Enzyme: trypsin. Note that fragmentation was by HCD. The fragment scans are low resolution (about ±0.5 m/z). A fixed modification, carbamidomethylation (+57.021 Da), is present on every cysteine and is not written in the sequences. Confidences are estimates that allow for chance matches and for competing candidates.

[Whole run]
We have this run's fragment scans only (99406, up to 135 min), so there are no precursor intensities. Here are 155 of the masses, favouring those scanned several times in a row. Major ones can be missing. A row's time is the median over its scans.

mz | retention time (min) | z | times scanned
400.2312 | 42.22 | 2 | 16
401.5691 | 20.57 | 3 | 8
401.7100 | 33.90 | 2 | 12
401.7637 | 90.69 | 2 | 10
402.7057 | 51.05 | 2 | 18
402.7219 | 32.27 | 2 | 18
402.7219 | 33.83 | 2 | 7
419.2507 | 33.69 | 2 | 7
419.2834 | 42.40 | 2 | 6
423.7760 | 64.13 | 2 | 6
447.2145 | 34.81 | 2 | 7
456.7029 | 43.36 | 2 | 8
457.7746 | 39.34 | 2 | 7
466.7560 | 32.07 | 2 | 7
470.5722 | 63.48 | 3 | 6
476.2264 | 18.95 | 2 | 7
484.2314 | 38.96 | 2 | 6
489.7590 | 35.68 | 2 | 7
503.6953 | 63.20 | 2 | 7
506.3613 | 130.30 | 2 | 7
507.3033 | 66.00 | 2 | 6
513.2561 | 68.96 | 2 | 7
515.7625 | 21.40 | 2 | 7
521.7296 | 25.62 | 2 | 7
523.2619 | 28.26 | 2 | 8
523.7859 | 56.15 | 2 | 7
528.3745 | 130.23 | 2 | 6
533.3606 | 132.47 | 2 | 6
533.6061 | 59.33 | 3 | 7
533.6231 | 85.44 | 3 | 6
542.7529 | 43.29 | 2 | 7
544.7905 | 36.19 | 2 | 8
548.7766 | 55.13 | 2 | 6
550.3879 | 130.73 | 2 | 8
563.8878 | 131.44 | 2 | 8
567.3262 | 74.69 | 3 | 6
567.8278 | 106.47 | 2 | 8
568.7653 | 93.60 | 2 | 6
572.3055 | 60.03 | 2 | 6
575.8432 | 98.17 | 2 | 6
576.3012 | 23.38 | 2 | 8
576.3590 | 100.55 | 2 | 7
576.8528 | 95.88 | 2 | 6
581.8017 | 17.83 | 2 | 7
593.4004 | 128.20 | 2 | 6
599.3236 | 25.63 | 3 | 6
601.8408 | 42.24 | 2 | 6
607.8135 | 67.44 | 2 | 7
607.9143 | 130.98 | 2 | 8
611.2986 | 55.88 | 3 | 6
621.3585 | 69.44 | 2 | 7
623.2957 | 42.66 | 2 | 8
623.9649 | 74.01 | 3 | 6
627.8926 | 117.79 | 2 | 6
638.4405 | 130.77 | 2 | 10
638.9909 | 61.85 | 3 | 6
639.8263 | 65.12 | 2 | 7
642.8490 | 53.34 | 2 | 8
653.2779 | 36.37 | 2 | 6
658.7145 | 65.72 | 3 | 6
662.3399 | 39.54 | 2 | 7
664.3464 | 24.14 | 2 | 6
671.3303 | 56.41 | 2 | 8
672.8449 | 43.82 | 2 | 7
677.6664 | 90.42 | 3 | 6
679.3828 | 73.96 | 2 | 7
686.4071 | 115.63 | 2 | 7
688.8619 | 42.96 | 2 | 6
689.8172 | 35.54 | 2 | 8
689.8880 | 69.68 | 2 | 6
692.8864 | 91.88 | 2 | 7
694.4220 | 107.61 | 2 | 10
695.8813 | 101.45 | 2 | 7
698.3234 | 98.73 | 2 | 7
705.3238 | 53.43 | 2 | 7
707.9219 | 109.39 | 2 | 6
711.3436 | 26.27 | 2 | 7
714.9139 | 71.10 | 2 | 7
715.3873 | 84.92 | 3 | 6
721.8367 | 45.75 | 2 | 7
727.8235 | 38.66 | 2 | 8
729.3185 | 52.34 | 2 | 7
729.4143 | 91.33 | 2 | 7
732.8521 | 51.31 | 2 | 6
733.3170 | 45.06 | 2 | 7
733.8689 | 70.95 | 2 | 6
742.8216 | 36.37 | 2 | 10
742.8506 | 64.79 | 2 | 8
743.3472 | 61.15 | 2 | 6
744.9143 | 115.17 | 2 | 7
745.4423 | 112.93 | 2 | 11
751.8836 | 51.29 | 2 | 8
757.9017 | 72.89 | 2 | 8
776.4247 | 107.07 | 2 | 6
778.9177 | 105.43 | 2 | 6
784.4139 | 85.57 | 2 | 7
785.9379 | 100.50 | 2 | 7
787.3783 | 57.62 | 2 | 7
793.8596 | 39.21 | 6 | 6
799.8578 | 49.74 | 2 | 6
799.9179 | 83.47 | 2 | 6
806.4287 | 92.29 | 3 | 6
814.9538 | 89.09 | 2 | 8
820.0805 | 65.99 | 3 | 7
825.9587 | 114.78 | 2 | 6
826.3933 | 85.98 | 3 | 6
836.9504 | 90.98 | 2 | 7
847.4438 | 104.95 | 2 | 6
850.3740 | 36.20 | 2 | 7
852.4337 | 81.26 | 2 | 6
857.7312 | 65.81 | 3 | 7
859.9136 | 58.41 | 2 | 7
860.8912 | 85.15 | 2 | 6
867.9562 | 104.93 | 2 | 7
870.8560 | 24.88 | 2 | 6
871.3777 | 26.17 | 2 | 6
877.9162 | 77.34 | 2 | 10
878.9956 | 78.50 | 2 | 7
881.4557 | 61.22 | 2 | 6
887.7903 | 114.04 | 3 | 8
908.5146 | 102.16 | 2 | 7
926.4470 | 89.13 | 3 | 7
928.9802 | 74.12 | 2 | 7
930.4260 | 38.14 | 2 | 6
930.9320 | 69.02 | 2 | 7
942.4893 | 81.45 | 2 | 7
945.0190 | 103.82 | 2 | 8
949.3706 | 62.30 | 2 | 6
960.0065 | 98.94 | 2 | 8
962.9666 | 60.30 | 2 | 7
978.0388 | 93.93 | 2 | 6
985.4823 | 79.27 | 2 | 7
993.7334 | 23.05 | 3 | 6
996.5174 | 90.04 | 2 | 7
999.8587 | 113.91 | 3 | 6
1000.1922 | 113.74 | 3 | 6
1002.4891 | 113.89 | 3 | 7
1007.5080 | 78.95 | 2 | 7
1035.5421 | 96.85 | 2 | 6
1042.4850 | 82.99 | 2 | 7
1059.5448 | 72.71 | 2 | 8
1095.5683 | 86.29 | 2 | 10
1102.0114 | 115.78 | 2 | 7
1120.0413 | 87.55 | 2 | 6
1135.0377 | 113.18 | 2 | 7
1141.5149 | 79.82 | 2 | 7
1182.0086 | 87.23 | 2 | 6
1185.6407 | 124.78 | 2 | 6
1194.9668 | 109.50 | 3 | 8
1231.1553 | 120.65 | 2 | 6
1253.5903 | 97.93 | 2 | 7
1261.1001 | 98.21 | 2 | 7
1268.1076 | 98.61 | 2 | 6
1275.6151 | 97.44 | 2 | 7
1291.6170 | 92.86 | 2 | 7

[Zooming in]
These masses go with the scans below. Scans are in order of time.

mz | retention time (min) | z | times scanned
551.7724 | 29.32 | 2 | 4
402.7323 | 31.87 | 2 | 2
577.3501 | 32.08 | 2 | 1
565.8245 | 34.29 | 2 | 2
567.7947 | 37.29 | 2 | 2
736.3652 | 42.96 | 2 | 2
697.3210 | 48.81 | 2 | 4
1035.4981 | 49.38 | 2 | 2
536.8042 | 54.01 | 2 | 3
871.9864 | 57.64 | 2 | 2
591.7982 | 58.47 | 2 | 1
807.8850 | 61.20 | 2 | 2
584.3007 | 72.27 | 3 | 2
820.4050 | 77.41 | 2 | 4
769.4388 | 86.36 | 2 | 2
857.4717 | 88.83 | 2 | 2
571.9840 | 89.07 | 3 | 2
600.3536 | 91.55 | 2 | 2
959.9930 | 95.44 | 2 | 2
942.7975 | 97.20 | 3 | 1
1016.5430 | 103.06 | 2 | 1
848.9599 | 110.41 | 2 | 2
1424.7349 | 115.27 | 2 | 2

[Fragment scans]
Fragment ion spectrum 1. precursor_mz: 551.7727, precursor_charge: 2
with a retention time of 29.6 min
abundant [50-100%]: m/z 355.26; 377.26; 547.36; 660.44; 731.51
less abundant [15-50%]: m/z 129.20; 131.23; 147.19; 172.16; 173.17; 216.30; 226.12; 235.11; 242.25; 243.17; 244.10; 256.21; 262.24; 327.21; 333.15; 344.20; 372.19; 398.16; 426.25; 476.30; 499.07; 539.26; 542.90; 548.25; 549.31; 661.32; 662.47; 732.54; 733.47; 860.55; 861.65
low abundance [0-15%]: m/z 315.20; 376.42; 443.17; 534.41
Annotation: 129.20 -> b2 or y1-H2O | 147.19 -> y1 | 226.12 -> b3-NH3 | 243.17 -> b3 | 262.24 -> y2 | 344.20 -> a4 | 355.26 -> b4-NH3 | 372.19 -> b4 | 377.26 -> y3 | 426.25 -> b5-NH3 | 443.17 -> b5 | 476.30 -> y4 | 539.26 -> b6-NH3 | 542.90 -> p-H2O++ | 547.36 -> y5 | 548.25 -> y5 iso1 | 660.44 -> y6 | 661.32 -> y6 iso1 | 731.51 -> y7 | 732.54 -> y7 iso1 | 860.55 -> y8
Suggested sequence: AGNEALAVDDK, firm

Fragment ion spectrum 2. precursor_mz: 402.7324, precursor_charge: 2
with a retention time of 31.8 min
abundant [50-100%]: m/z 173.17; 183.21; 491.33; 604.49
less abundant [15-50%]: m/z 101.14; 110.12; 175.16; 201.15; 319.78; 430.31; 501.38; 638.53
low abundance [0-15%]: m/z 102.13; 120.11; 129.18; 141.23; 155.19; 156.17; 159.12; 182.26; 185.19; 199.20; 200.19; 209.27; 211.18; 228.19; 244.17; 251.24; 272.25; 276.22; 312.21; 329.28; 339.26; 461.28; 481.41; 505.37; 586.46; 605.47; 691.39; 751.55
Annotation: 173.17 -> a2 | 175.16 -> y1 | 183.21 -> b2-H2O | 201.15 -> b2 | 276.22 -> y2 | 491.33 -> y4 | 586.46 -> y5-H2O | 604.49 -> y5 | 605.47 -> y5 iso1
Suggested sequence: SLLSQTR, good

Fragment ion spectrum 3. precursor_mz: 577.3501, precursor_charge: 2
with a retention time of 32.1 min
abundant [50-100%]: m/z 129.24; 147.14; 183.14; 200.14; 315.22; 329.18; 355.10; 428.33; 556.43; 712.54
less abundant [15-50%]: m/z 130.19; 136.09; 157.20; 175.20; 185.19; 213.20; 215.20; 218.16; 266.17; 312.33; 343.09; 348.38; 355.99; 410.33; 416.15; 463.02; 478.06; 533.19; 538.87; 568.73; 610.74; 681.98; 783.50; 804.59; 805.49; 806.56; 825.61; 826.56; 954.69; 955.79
Annotation: 129.24 -> y1-H2O | 147.14 -> y1 | 183.14 -> b2-NH3 | 200.14 -> b2 | 218.16 -> y2 | 329.18 -> b3 | 410.33 -> y4-H2O | 428.33 -> y4 | 478.06 -> y9++ | 556.43 -> y5 | 568.73 -> p-H2O++ | 712.54 -> y7 | 805.49 -> b8-H2O | 825.61 -> y8 | 954.69 -> y9 | 955.79 -> y9 iso1
Suggested sequence: AQELGVKPLAK, firm

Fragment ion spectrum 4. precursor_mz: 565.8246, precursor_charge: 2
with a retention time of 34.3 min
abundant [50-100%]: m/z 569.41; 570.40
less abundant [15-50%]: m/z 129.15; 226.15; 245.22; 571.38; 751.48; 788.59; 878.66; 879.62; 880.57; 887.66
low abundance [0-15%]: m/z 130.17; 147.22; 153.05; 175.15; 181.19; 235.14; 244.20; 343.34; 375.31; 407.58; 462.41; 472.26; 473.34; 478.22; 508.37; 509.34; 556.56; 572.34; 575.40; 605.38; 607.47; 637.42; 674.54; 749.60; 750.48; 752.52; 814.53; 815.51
Annotation: 129.15 -> y1-H2O | 147.22 -> y1 | 226.15 -> b2-H2O | 244.20 -> b2 | 343.34 -> b3 | 375.31 -> y3 | 462.41 -> y4 | 575.40 -> y5 | 674.54 -> y6 | 788.59 -> y7 | 887.66 -> y8
Suggested sequence: DKVNVISVEK, firm

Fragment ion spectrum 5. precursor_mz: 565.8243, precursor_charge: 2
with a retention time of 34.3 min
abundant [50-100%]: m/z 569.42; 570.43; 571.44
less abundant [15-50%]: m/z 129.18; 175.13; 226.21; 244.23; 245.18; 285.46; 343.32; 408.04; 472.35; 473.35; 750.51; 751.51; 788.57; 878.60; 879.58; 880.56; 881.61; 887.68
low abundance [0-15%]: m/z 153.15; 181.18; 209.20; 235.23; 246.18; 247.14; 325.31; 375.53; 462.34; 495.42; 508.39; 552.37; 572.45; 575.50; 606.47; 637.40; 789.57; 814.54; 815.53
Same precursor as scan 4 and at about the same time. The peaks in common include that scan's b2, b3, y4, y5, y7 and y8.
Annotation: 129.18 -> y1-H2O | 226.21 -> b2-H2O | 244.23 -> b2 | 325.31 -> b3-H2O | 343.32 -> b3 | 462.34 -> y4 | 508.39 -> y9++ | 575.50 -> y5 | 788.57 -> y7 | 789.57 -> y7 iso1 | 887.68 -> y8
Suggested sequence: DKVNVISVEK, good

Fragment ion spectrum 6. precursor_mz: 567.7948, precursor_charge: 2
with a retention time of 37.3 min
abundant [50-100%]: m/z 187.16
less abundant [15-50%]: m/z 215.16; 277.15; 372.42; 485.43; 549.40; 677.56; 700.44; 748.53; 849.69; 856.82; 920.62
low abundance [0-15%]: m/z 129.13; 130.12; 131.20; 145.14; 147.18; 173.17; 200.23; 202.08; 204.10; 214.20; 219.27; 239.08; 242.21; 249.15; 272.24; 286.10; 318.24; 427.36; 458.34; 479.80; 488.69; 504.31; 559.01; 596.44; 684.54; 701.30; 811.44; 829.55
Annotation: 129.13 -> y1-H2O | 147.18 -> y1 | 187.16 -> a2 | 200.23 -> y2-H2O | 215.16 -> b2 | 286.10 -> b3 | 458.34 -> b5 | 549.40 -> y5 | 559.01 -> p-H2O++ | 677.56 -> y6 | 748.53 -> y7 | 849.69 -> y8 | 920.62 -> y9
Suggested sequence: DVATAQAM(ox)LAK, firm

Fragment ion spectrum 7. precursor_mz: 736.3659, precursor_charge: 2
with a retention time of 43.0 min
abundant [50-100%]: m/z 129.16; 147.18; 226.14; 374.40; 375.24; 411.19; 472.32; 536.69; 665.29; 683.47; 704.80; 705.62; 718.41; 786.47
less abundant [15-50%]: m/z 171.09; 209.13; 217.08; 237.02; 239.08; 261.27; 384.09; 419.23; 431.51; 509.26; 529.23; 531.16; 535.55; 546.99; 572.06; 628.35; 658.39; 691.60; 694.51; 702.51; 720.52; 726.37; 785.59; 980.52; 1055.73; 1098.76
Annotation: 129.16 -> y1-H2O | 147.18 -> y1 | 217.08 -> b2 | 261.27 -> y2 | 374.40 -> y3 | 628.35 -> y11++ | 785.59 -> b7 | 786.47 -> y7 | 980.52 -> y9 | 1098.76 -> b10
Suggested sequence: TDM(ox)QGHVAELLNK, fair

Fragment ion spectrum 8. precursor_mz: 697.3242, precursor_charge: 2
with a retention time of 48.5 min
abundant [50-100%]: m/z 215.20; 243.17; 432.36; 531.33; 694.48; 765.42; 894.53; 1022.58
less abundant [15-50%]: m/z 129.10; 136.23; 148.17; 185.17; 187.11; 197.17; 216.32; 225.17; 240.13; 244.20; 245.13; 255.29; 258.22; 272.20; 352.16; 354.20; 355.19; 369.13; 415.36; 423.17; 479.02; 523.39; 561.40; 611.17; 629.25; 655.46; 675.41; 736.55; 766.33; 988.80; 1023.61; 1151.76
Annotation: 136.23 -> Imm-Y | 215.20 -> a2 | 225.17 -> b2-H2O | 243.17 -> b2 | 255.29 -> y2-NH3 | 272.20 -> y2 | 354.20 -> b3-H2O | 415.36 -> y3-NH3 | 432.36 -> y3 | 531.33 -> y4 | 629.25 -> b5 | 694.48 -> y5 | 765.42 -> y6 | 766.33 -> y6 iso1 | 894.53 -> y7 | 1022.58 -> y8 | 1023.61 -> y8 iso1 | 1151.76 -> y9
Suggested sequence: ELEQEAYVCPR, firm

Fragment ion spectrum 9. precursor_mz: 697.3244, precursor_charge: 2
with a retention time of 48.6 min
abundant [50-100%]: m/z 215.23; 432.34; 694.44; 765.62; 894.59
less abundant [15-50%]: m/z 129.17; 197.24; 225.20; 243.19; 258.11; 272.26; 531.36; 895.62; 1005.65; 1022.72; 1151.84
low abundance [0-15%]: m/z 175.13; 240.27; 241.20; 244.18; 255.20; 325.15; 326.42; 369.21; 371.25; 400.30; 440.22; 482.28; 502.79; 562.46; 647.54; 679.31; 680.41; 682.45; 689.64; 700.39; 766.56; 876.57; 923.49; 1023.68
Same precursor as scan 8 and at about the same time. Recurring here: that scan's y2, y3, y4, y5, y6, y7, y8 and y9.
Annotation: 175.13 -> y1 | 215.23 -> a2 | 225.20 -> b2-H2O | 243.19 -> b2 | 255.20 -> y2-NH3 | 272.26 -> y2 | 432.34 -> y3 | 482.28 -> b4-H2O | 531.36 -> y4 | 682.45 -> b6-H2O | 694.44 -> y5 | 700.39 -> b6 | 765.62 -> y6 | 766.56 -> y6 iso1 | 876.57 -> y7-H2O | 894.59 -> y7 | 895.62 -> y7 iso1 | 1005.65 -> y8-NH3 | 1022.72 -> y8 | 1023.68 -> y8 iso1 | 1151.84 -> y9
Suggested sequence: ELEQEAYVCPR, firm

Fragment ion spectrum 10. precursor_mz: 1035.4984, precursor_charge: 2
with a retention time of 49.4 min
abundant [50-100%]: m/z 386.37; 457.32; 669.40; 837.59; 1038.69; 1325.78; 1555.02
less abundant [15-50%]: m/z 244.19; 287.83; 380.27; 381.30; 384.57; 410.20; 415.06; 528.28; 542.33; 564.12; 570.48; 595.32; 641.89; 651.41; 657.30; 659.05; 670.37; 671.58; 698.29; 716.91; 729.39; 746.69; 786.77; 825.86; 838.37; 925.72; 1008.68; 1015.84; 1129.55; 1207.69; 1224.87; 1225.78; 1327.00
Annotation: 386.37 -> y4 | 415.06 -> b5 | 457.32 -> y5 | 651.41 -> y7-H2O | 657.30 -> b8-NH3 | 669.40 -> y7 | 670.37 -> y7 iso1 | 837.59 -> y9 | 1038.69 -> y12 | 1129.55 -> b13-NH3 | 1207.69 -> y13-NH3 | 1224.87 -> y13 | 1325.78 -> y14 | 1555.02 -> y17
Suggested sequence: GTQAGTTGATWGGSPAPDAPAAK, good

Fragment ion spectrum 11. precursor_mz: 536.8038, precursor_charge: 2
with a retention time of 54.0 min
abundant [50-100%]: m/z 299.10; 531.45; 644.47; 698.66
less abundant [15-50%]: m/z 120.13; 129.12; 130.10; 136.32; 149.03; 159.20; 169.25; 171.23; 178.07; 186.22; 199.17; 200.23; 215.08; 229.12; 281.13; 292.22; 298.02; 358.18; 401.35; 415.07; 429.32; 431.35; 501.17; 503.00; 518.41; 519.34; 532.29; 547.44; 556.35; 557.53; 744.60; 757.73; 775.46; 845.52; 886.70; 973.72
Annotation: 159.20 -> a2 | 169.25 -> b2-H2O | 401.35 -> a4 | 429.32 -> b4 | 531.45 -> y5 | 532.29 -> y5 iso1 | 644.47 -> y6 | 698.66 -> b7 | 757.73 -> y7 | 886.70 -> y8 | 973.72 -> y9
Suggested sequence: VSEILGVEAR, firm

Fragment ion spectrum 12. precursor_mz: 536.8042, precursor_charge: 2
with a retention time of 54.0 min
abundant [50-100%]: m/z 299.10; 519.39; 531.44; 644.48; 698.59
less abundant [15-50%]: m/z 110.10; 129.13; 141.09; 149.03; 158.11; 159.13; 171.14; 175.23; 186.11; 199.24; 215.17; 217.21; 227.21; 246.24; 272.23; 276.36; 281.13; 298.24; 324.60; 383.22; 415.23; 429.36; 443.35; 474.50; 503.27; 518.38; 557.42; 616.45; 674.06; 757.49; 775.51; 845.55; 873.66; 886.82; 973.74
The same precursor as scan 11 and at about the same time. The peaks in common include scan 11's b4, b7, y5, y6, y7, y8 and y9.
Annotation: 159.13 -> a2 | 175.23 -> y1 | 246.24 -> y2 | 298.24 -> b3-H2O | 429.36 -> b4 | 474.50 -> y4 | 531.44 -> y5 | 644.48 -> y6 | 698.59 -> b7 | 757.49 -> y7 | 886.82 -> y8 | 973.74 -> y9
Suggested sequence: VSEILGVEAR, firm

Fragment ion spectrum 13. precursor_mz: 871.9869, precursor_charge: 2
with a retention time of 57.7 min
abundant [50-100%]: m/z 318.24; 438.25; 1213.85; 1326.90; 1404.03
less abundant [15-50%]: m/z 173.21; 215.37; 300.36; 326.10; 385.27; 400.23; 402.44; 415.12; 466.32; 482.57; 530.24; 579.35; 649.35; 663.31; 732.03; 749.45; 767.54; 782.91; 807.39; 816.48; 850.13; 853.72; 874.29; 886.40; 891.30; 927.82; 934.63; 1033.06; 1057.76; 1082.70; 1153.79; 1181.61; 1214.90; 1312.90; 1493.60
Annotation: 300.36 -> b3-H2O | 318.24 -> b3 | 530.24 -> b5 | 749.45 -> b14++ | 1082.70 -> y10-H2O | 1213.85 -> y11 | 1214.90 -> y11 iso1 | 1312.90 -> y12
Suggested sequence: TDTIVLTQVRPDGTVK, speculative

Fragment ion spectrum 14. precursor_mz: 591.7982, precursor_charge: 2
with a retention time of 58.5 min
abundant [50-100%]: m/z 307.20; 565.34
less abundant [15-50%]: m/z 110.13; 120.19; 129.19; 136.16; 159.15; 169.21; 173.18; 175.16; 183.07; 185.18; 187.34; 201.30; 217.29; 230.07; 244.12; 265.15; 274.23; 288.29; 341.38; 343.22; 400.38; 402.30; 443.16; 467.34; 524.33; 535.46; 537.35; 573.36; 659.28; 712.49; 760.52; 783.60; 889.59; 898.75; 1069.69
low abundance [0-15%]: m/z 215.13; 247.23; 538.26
Annotation: 120.19 -> Imm-F | 136.16 -> Imm-Y | 175.16 -> y1 | 274.23 -> y2 | 400.38 -> b4 | 402.30 -> y4 | 535.46 -> y10++ | 565.34 -> y5 | 712.49 -> y6 | 783.60 -> y7 | 898.75 -> y8 | 1069.69 -> y10
Suggested sequence: LGNDAFYGAVR, firm

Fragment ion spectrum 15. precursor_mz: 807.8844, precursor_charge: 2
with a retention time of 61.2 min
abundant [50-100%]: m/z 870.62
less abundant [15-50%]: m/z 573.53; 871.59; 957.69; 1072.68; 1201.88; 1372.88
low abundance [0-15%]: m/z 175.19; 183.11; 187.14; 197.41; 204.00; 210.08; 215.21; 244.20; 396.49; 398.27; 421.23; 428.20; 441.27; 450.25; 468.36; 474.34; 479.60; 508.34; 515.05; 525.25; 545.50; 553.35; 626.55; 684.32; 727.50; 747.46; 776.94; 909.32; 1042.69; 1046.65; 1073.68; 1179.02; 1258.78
Annotation: 175.19 -> y1 | 215.21 -> a2 | 396.49 -> b5-H2O | 474.34 -> y4 | 479.60 -> y9++ | 573.53 -> y5 | 727.50 -> b8-H2O | 870.62 -> y8 | 871.59 -> y8 iso1 | 957.69 -> y9 | 1042.69 -> b11 | 1072.68 -> y10 | 1073.68 -> y10 iso1 | 1201.88 -> y11 | 1258.78 -> y12 | 1372.88 -> y14
Suggested sequence: ELGGGEDSPAEVDALR, firm

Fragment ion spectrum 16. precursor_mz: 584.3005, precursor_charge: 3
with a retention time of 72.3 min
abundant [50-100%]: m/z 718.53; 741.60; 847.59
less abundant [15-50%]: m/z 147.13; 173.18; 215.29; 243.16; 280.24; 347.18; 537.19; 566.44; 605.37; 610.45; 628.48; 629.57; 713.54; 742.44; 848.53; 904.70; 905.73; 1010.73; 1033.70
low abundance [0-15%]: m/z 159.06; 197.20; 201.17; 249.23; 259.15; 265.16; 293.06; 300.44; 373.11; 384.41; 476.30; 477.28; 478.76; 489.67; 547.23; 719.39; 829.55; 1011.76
Annotation: 147.13 -> y1 | 347.18 -> y3 | 476.30 -> y4 | 605.37 -> y5 | 610.45 -> b6-H2O | 628.48 -> b6 | 629.57 -> b6 iso1 | 718.53 -> y6 | 719.39 -> y6 iso1 | 741.60 -> b7 | 742.44 -> b7 iso1 | 847.59 -> y7 | 848.53 -> y7 iso1 | 904.70 -> b8 | 905.73 -> b8 iso1 | 1010.73 -> y8 | 1011.76 -> y8 iso1 | 1033.70 -> b9
Suggested sequence: VRVDGTLYELEEAEK, firm

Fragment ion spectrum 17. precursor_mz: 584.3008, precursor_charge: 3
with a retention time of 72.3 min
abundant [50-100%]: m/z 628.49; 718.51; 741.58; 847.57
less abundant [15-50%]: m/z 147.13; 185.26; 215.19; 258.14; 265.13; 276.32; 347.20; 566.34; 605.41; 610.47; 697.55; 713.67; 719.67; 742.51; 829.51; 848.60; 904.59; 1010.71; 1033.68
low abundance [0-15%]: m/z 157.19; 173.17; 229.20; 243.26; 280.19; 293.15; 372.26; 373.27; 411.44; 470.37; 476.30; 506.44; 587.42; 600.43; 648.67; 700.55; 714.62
The same precursor as scan 16 and at about the same time. The peaks in common include that scan's b9, y1, y3, y4, y5, y6, y7 and y8.
Annotation: 147.13 -> y1 | 276.32 -> y2 | 347.20 -> y3 | 470.37 -> b4 | 476.30 -> y4 | 587.42 -> y5-H2O | 600.43 -> a6 | 605.41 -> y5 | 610.47 -> b6-H2O | 628.49 -> b6 | 700.55 -> y6-H2O | 718.51 -> y6 | 719.67 -> y6 iso1 | 741.58 -> b7 | 742.51 -> b7 iso1 | 829.51 -> y7-H2O | 847.57 -> y7 | 848.60 -> y7 iso1 | 904.59 -> b8 | 1010.71 -> y8 | 1033.68 -> b9
Suggested sequence: VRVDGTLYELEEAEK, firm

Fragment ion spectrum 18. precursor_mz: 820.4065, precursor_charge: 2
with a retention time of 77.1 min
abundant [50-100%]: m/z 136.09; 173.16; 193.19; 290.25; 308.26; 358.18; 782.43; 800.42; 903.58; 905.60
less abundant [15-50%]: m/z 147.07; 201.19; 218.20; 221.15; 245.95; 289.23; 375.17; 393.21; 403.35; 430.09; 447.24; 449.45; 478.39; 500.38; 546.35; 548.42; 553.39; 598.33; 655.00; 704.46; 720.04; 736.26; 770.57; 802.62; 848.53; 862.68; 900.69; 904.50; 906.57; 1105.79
Annotation: none
Suggested sequence: none found

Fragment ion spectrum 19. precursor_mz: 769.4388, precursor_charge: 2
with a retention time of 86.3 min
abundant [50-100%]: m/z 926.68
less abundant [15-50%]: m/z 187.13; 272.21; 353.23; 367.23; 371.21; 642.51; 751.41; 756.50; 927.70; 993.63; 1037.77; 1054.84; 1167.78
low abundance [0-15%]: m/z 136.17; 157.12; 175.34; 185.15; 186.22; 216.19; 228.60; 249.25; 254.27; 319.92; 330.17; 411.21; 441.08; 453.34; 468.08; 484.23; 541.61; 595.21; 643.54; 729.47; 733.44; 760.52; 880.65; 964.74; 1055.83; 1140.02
Annotation: 157.12 -> a2 or y1-H2O | 175.34 -> y1 | 185.15 -> b2 | 254.27 -> b3-H2O | 272.21 -> b3 | 353.23 -> b4-H2O | 371.21 -> b4 | 484.23 -> b5 | 595.21 -> b6-NH3 | 642.51 -> y6 | 643.54 -> y6 iso1 | 756.50 -> y7 | 760.52 -> p-H2O++ | 926.68 -> y9 | 927.70 -> y9 iso1 | 993.63 -> b10 | 1054.84 -> y10 | 1055.83 -> y10 iso1 | 1167.78 -> y11
Suggested sequence: ALSVLQGINPDLAAR, firm

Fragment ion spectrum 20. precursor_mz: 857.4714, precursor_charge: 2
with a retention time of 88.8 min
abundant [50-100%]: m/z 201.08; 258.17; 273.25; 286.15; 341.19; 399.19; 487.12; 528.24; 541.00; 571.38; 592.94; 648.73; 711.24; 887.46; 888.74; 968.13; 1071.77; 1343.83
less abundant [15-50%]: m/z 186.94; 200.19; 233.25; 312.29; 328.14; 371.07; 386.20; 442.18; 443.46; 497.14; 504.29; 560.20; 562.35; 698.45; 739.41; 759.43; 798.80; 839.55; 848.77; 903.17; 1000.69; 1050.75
Annotation: 258.17 -> b2 | 371.07 -> b3 | 560.20 -> y5 | 739.41 -> b7-NH3 | 848.77 -> p-H2O++ | 887.46 -> y8 | 1071.77 -> y10 | 1343.83 -> y13
Suggested sequence: QEISGQLAVLDTALQK, good

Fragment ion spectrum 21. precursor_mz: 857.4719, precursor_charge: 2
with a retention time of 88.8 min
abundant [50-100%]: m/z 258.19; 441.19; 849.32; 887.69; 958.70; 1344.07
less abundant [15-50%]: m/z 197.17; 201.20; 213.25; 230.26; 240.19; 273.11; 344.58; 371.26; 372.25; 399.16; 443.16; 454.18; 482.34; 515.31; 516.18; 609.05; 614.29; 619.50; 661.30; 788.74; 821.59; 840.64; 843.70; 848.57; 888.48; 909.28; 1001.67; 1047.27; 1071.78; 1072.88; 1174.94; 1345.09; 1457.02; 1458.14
The same precursor as scan 20 and at about the same time. Shared peaks include scan 20's b2, b3, y8, y10 and y13.
Annotation: 230.26 -> a2 | 240.19 -> b2-H2O | 258.19 -> b2 | 371.26 -> b3 | 441.19 -> b4-NH3 or y4-H2O | 515.31 -> b5 | 788.74 -> y7 | 848.57 -> p-H2O++ | 887.69 -> y8 | 958.70 -> y9 | 1071.78 -> y10 | 1072.88 -> y10 iso1 | 1344.07 -> y13 | 1345.09 -> y13 iso1 | 1457.02 -> y14 | 1458.14 -> y14 iso1
Suggested sequence: QEISGQLAVLDTALQK, good

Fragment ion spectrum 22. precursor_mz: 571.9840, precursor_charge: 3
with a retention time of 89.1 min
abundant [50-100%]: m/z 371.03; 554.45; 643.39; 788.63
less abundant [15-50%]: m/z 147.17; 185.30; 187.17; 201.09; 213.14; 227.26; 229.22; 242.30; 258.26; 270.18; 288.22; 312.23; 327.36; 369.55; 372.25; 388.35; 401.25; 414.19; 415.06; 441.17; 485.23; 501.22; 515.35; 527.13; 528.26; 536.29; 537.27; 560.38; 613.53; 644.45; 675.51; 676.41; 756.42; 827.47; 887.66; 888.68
Same neutral mass as scan 21, at another charge and at about the same time. Shared peaks include that scan's b5, y7 and y8.
Annotation: 147.17 -> y1 | 258.26 -> b2 or y2-NH3 | 388.35 -> y3 | 414.19 -> b8++ | 515.35 -> b5 | 536.29 -> y10++ | 560.38 -> y5 | 643.39 -> b6 | 644.45 -> b6 iso1 | 675.51 -> y6 | 676.41 -> y6 iso1 | 756.42 -> b7 | 788.63 -> y7 | 827.47 -> b8 | 887.66 -> y8 | 888.68 -> y8 iso1
Suggested sequence: QEISGQLAVLDTALQK, firm

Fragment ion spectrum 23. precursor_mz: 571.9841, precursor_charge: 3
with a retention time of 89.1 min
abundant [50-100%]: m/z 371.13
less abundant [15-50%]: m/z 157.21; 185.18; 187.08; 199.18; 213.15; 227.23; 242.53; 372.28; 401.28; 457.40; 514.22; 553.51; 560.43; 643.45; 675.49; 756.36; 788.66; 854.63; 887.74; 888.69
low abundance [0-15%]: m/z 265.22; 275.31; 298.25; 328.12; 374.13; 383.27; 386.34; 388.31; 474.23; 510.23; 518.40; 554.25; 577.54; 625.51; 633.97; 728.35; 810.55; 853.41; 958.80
The same precursor as scan 22 and at about the same time. The peaks in common include that scan's b6, b7, y3, y5, y6, y7 and y8.
Annotation: 275.31 -> y2 | 371.13 -> b3 | 372.28 -> b3 iso1 | 388.31 -> y3 | 560.43 -> y5 | 625.51 -> b6-H2O | 643.45 -> b6 | 675.49 -> y6 | 756.36 -> b7 | 788.66 -> y7 | 887.74 -> y8 | 958.80 -> y9
Suggested sequence: QEISGQLAVLDTALQK, firm

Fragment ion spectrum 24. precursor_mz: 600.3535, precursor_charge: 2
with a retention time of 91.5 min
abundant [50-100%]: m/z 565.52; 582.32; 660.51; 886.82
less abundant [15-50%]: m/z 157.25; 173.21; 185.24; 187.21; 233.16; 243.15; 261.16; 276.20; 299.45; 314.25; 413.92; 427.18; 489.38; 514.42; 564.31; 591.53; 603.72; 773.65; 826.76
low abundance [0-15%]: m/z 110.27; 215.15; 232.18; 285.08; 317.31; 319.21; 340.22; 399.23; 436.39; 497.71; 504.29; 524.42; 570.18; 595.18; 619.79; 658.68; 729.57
Annotation: 157.25 -> a2 or y1-H2O | 185.24 -> b2 | 276.20 -> y2 | 314.25 -> b3 | 399.23 -> a4 | 427.18 -> b4 | 504.29 -> y4 | 591.53 -> p-H2O++ | 660.51 -> y6 | 773.65 -> y7 | 886.82 -> y8
Suggested sequence: LAELLGVLDTR, firm

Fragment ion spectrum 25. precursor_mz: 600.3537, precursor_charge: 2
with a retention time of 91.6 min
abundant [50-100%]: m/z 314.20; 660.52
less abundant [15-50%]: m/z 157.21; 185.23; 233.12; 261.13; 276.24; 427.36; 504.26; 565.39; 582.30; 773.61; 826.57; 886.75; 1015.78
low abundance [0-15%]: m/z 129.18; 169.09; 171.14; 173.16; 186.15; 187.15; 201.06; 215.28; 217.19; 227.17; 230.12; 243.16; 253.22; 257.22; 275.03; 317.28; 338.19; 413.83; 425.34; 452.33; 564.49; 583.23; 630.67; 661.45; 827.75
Same precursor as scan 24 and at about the same time. Recurring here: scan 24's b2, b3, b4, y2, y4, y6, y7 and y8.
Annotation: 157.21 -> a2 or y1-H2O | 185.23 -> b2 | 276.24 -> y2 | 314.20 -> b3 | 427.36 -> b4 | 504.26 -> y4 | 660.52 -> y6 | 661.45 -> y6 iso1 | 773.61 -> y7 | 886.75 -> y8 | 1015.78 -> y9
Suggested sequence: LAELLGVLDTR, firm

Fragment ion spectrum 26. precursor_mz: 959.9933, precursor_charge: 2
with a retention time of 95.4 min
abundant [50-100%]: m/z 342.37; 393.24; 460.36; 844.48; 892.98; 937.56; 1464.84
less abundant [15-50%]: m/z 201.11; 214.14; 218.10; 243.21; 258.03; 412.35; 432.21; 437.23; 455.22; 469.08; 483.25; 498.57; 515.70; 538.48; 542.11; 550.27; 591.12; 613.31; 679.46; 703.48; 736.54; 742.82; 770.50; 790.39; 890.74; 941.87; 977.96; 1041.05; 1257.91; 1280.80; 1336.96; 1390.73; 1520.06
Annotation: 214.14 -> b2 | 218.10 -> y2 | 342.37 -> b3 | 437.23 -> b4-H2O | 455.22 -> b4 | 460.36 -> y4 | 890.74 -> y8 | 1257.91 -> b12-H2O | 1464.84 -> y14
Suggested sequence: VNQIGSLTESMDAIELAK, good

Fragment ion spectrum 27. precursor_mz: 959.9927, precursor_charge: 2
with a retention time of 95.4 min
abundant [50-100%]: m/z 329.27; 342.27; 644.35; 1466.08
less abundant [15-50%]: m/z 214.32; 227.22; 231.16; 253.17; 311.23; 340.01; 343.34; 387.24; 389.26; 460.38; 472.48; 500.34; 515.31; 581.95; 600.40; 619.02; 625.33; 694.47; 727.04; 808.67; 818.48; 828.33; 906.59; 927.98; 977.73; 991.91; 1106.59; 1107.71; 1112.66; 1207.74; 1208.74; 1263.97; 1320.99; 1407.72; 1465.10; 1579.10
Same precursor as scan 26 and at about the same time. Shared peaks include scan 26's b2, b3, y4 and y14.
Annotation: 214.32 -> b2 | 342.27 -> b3 | 460.38 -> y4 | 644.35 -> y6 | 694.47 -> b7-H2O | 977.73 -> y9 | 1106.59 -> y10 | 1107.71 -> y10 iso1 | 1207.74 -> y11 | 1320.99 -> y12 | 1407.72 -> y13 | 1465.10 -> y14
Suggested sequence: VNQIGSLTESMDAIELAK, firm

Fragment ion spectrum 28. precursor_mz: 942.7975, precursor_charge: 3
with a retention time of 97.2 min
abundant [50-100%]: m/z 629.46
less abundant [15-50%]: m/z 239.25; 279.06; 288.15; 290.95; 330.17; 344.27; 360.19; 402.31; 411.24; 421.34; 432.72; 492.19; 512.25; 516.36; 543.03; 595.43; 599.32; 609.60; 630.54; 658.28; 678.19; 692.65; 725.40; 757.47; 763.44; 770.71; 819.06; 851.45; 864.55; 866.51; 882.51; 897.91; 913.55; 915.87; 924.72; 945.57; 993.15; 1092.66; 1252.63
Annotation: none
Suggested sequence: unknown

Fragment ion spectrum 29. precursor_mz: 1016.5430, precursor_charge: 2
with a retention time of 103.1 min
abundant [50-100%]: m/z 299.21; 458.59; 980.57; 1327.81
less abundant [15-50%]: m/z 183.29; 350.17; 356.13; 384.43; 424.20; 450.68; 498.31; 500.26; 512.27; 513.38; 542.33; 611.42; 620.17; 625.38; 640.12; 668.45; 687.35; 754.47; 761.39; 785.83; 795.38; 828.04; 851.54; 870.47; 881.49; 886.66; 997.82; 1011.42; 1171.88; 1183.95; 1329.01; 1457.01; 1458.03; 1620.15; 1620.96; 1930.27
Annotation: 299.21 -> b3 | 384.43 -> a4 | 458.59 -> y4 | 687.35 -> b6-NH3 | 761.39 -> b7 | 886.66 -> y8 | 1458.03 -> y14
Suggested sequence: IGQIYEGTNGIQ(deam)ALDLLGR, speculative / IGQIYEGTNGIQALDLLGR selected as M+1, speculative / IGQIYEGTN(deam)GIQALDLLGR, speculative

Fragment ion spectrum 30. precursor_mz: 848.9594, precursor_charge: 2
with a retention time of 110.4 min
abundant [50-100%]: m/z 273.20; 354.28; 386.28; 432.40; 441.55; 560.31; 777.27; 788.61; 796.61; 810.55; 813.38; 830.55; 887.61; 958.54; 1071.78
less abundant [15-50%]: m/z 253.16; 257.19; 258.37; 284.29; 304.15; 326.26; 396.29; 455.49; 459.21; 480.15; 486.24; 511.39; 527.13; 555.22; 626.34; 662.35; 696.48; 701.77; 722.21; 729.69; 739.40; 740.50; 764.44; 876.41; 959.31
Relative to scan 20, this peptide measures about 17.02 Da lighter. Shared peaks include that scan's y5, y8 and y10. Shifted by that mass: that scan's b3 to 354.28.
Annotation: 257.19 -> y2-H2O | 326.26 -> a3 | 354.28 -> b3 | 459.21 -> y4 | 560.31 -> y5 | 626.34 -> b6 | 739.40 -> b7 | 788.61 -> y7 | 810.55 -> b8 | 887.61 -> y8 | 958.54 -> y9 | 1071.78 -> y10
Suggested sequence: (pyro)-QEISGQLAVLDTALQK, firm

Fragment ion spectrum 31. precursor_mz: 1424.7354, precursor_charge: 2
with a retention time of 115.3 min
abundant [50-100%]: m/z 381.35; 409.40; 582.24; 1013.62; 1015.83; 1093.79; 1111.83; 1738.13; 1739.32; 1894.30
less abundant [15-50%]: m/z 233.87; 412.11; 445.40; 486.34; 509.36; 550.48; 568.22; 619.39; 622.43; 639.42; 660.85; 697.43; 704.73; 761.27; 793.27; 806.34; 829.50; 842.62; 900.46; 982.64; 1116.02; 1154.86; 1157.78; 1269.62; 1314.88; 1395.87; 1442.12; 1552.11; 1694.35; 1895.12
Annotation: 381.35 -> y3 | 697.43 -> b6-NH3 | 829.50 -> y7 | 842.62 -> b7 | 1093.79 -> b10-H2O | 1111.83 -> b10 | 1738.13 -> y16 | 1894.30 -> y18 | 1895.12 -> y18 iso1
Suggested sequence: LTEQLEQLGVPTVAVNPETYADVFSK, tentative

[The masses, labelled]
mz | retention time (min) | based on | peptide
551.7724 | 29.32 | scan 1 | AGNEALAVDDK
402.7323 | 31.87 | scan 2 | SLLSQTR
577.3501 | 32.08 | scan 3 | AQELGVKPLAK
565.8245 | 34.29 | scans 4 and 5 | DKVNVISVEK
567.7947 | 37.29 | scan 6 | DVATAQAM(ox)LAK
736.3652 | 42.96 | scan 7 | TDM(ox)QGHVAELLNK (uncertain)
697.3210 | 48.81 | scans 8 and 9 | ELEQEAYVCPR
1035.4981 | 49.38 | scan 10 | GTQAGTTGATWGGSPAPDAPAAK
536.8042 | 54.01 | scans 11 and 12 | VSEILGVEAR
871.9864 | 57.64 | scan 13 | TDTIVLTQVRPDGTVK (only a guess)
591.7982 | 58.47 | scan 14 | LGNDAFYGAVR
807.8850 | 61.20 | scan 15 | ELGGGEDSPAEVDALR
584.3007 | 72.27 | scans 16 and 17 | VRVDGTLYELEEAEK
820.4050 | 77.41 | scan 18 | no label
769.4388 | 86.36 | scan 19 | ALSVLQGINPDLAAR
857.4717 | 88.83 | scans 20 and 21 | QEISGQLAVLDTALQK
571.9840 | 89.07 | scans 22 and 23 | QEISGQLAVLDTALQK
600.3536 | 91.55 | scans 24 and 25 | LAELLGVLDTR
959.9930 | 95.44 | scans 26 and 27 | VNQIGSLTESMDAIELAK
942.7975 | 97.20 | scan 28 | no label
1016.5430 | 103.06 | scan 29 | IGQIYEGTNGIQ(deam)ALDLLGR (only a guess)
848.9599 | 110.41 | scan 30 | (pyro)-QEISGQLAVLDTALQK
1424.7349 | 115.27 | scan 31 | LTEQLEQLGVPTVAVNPETYADVFSK (uncertain)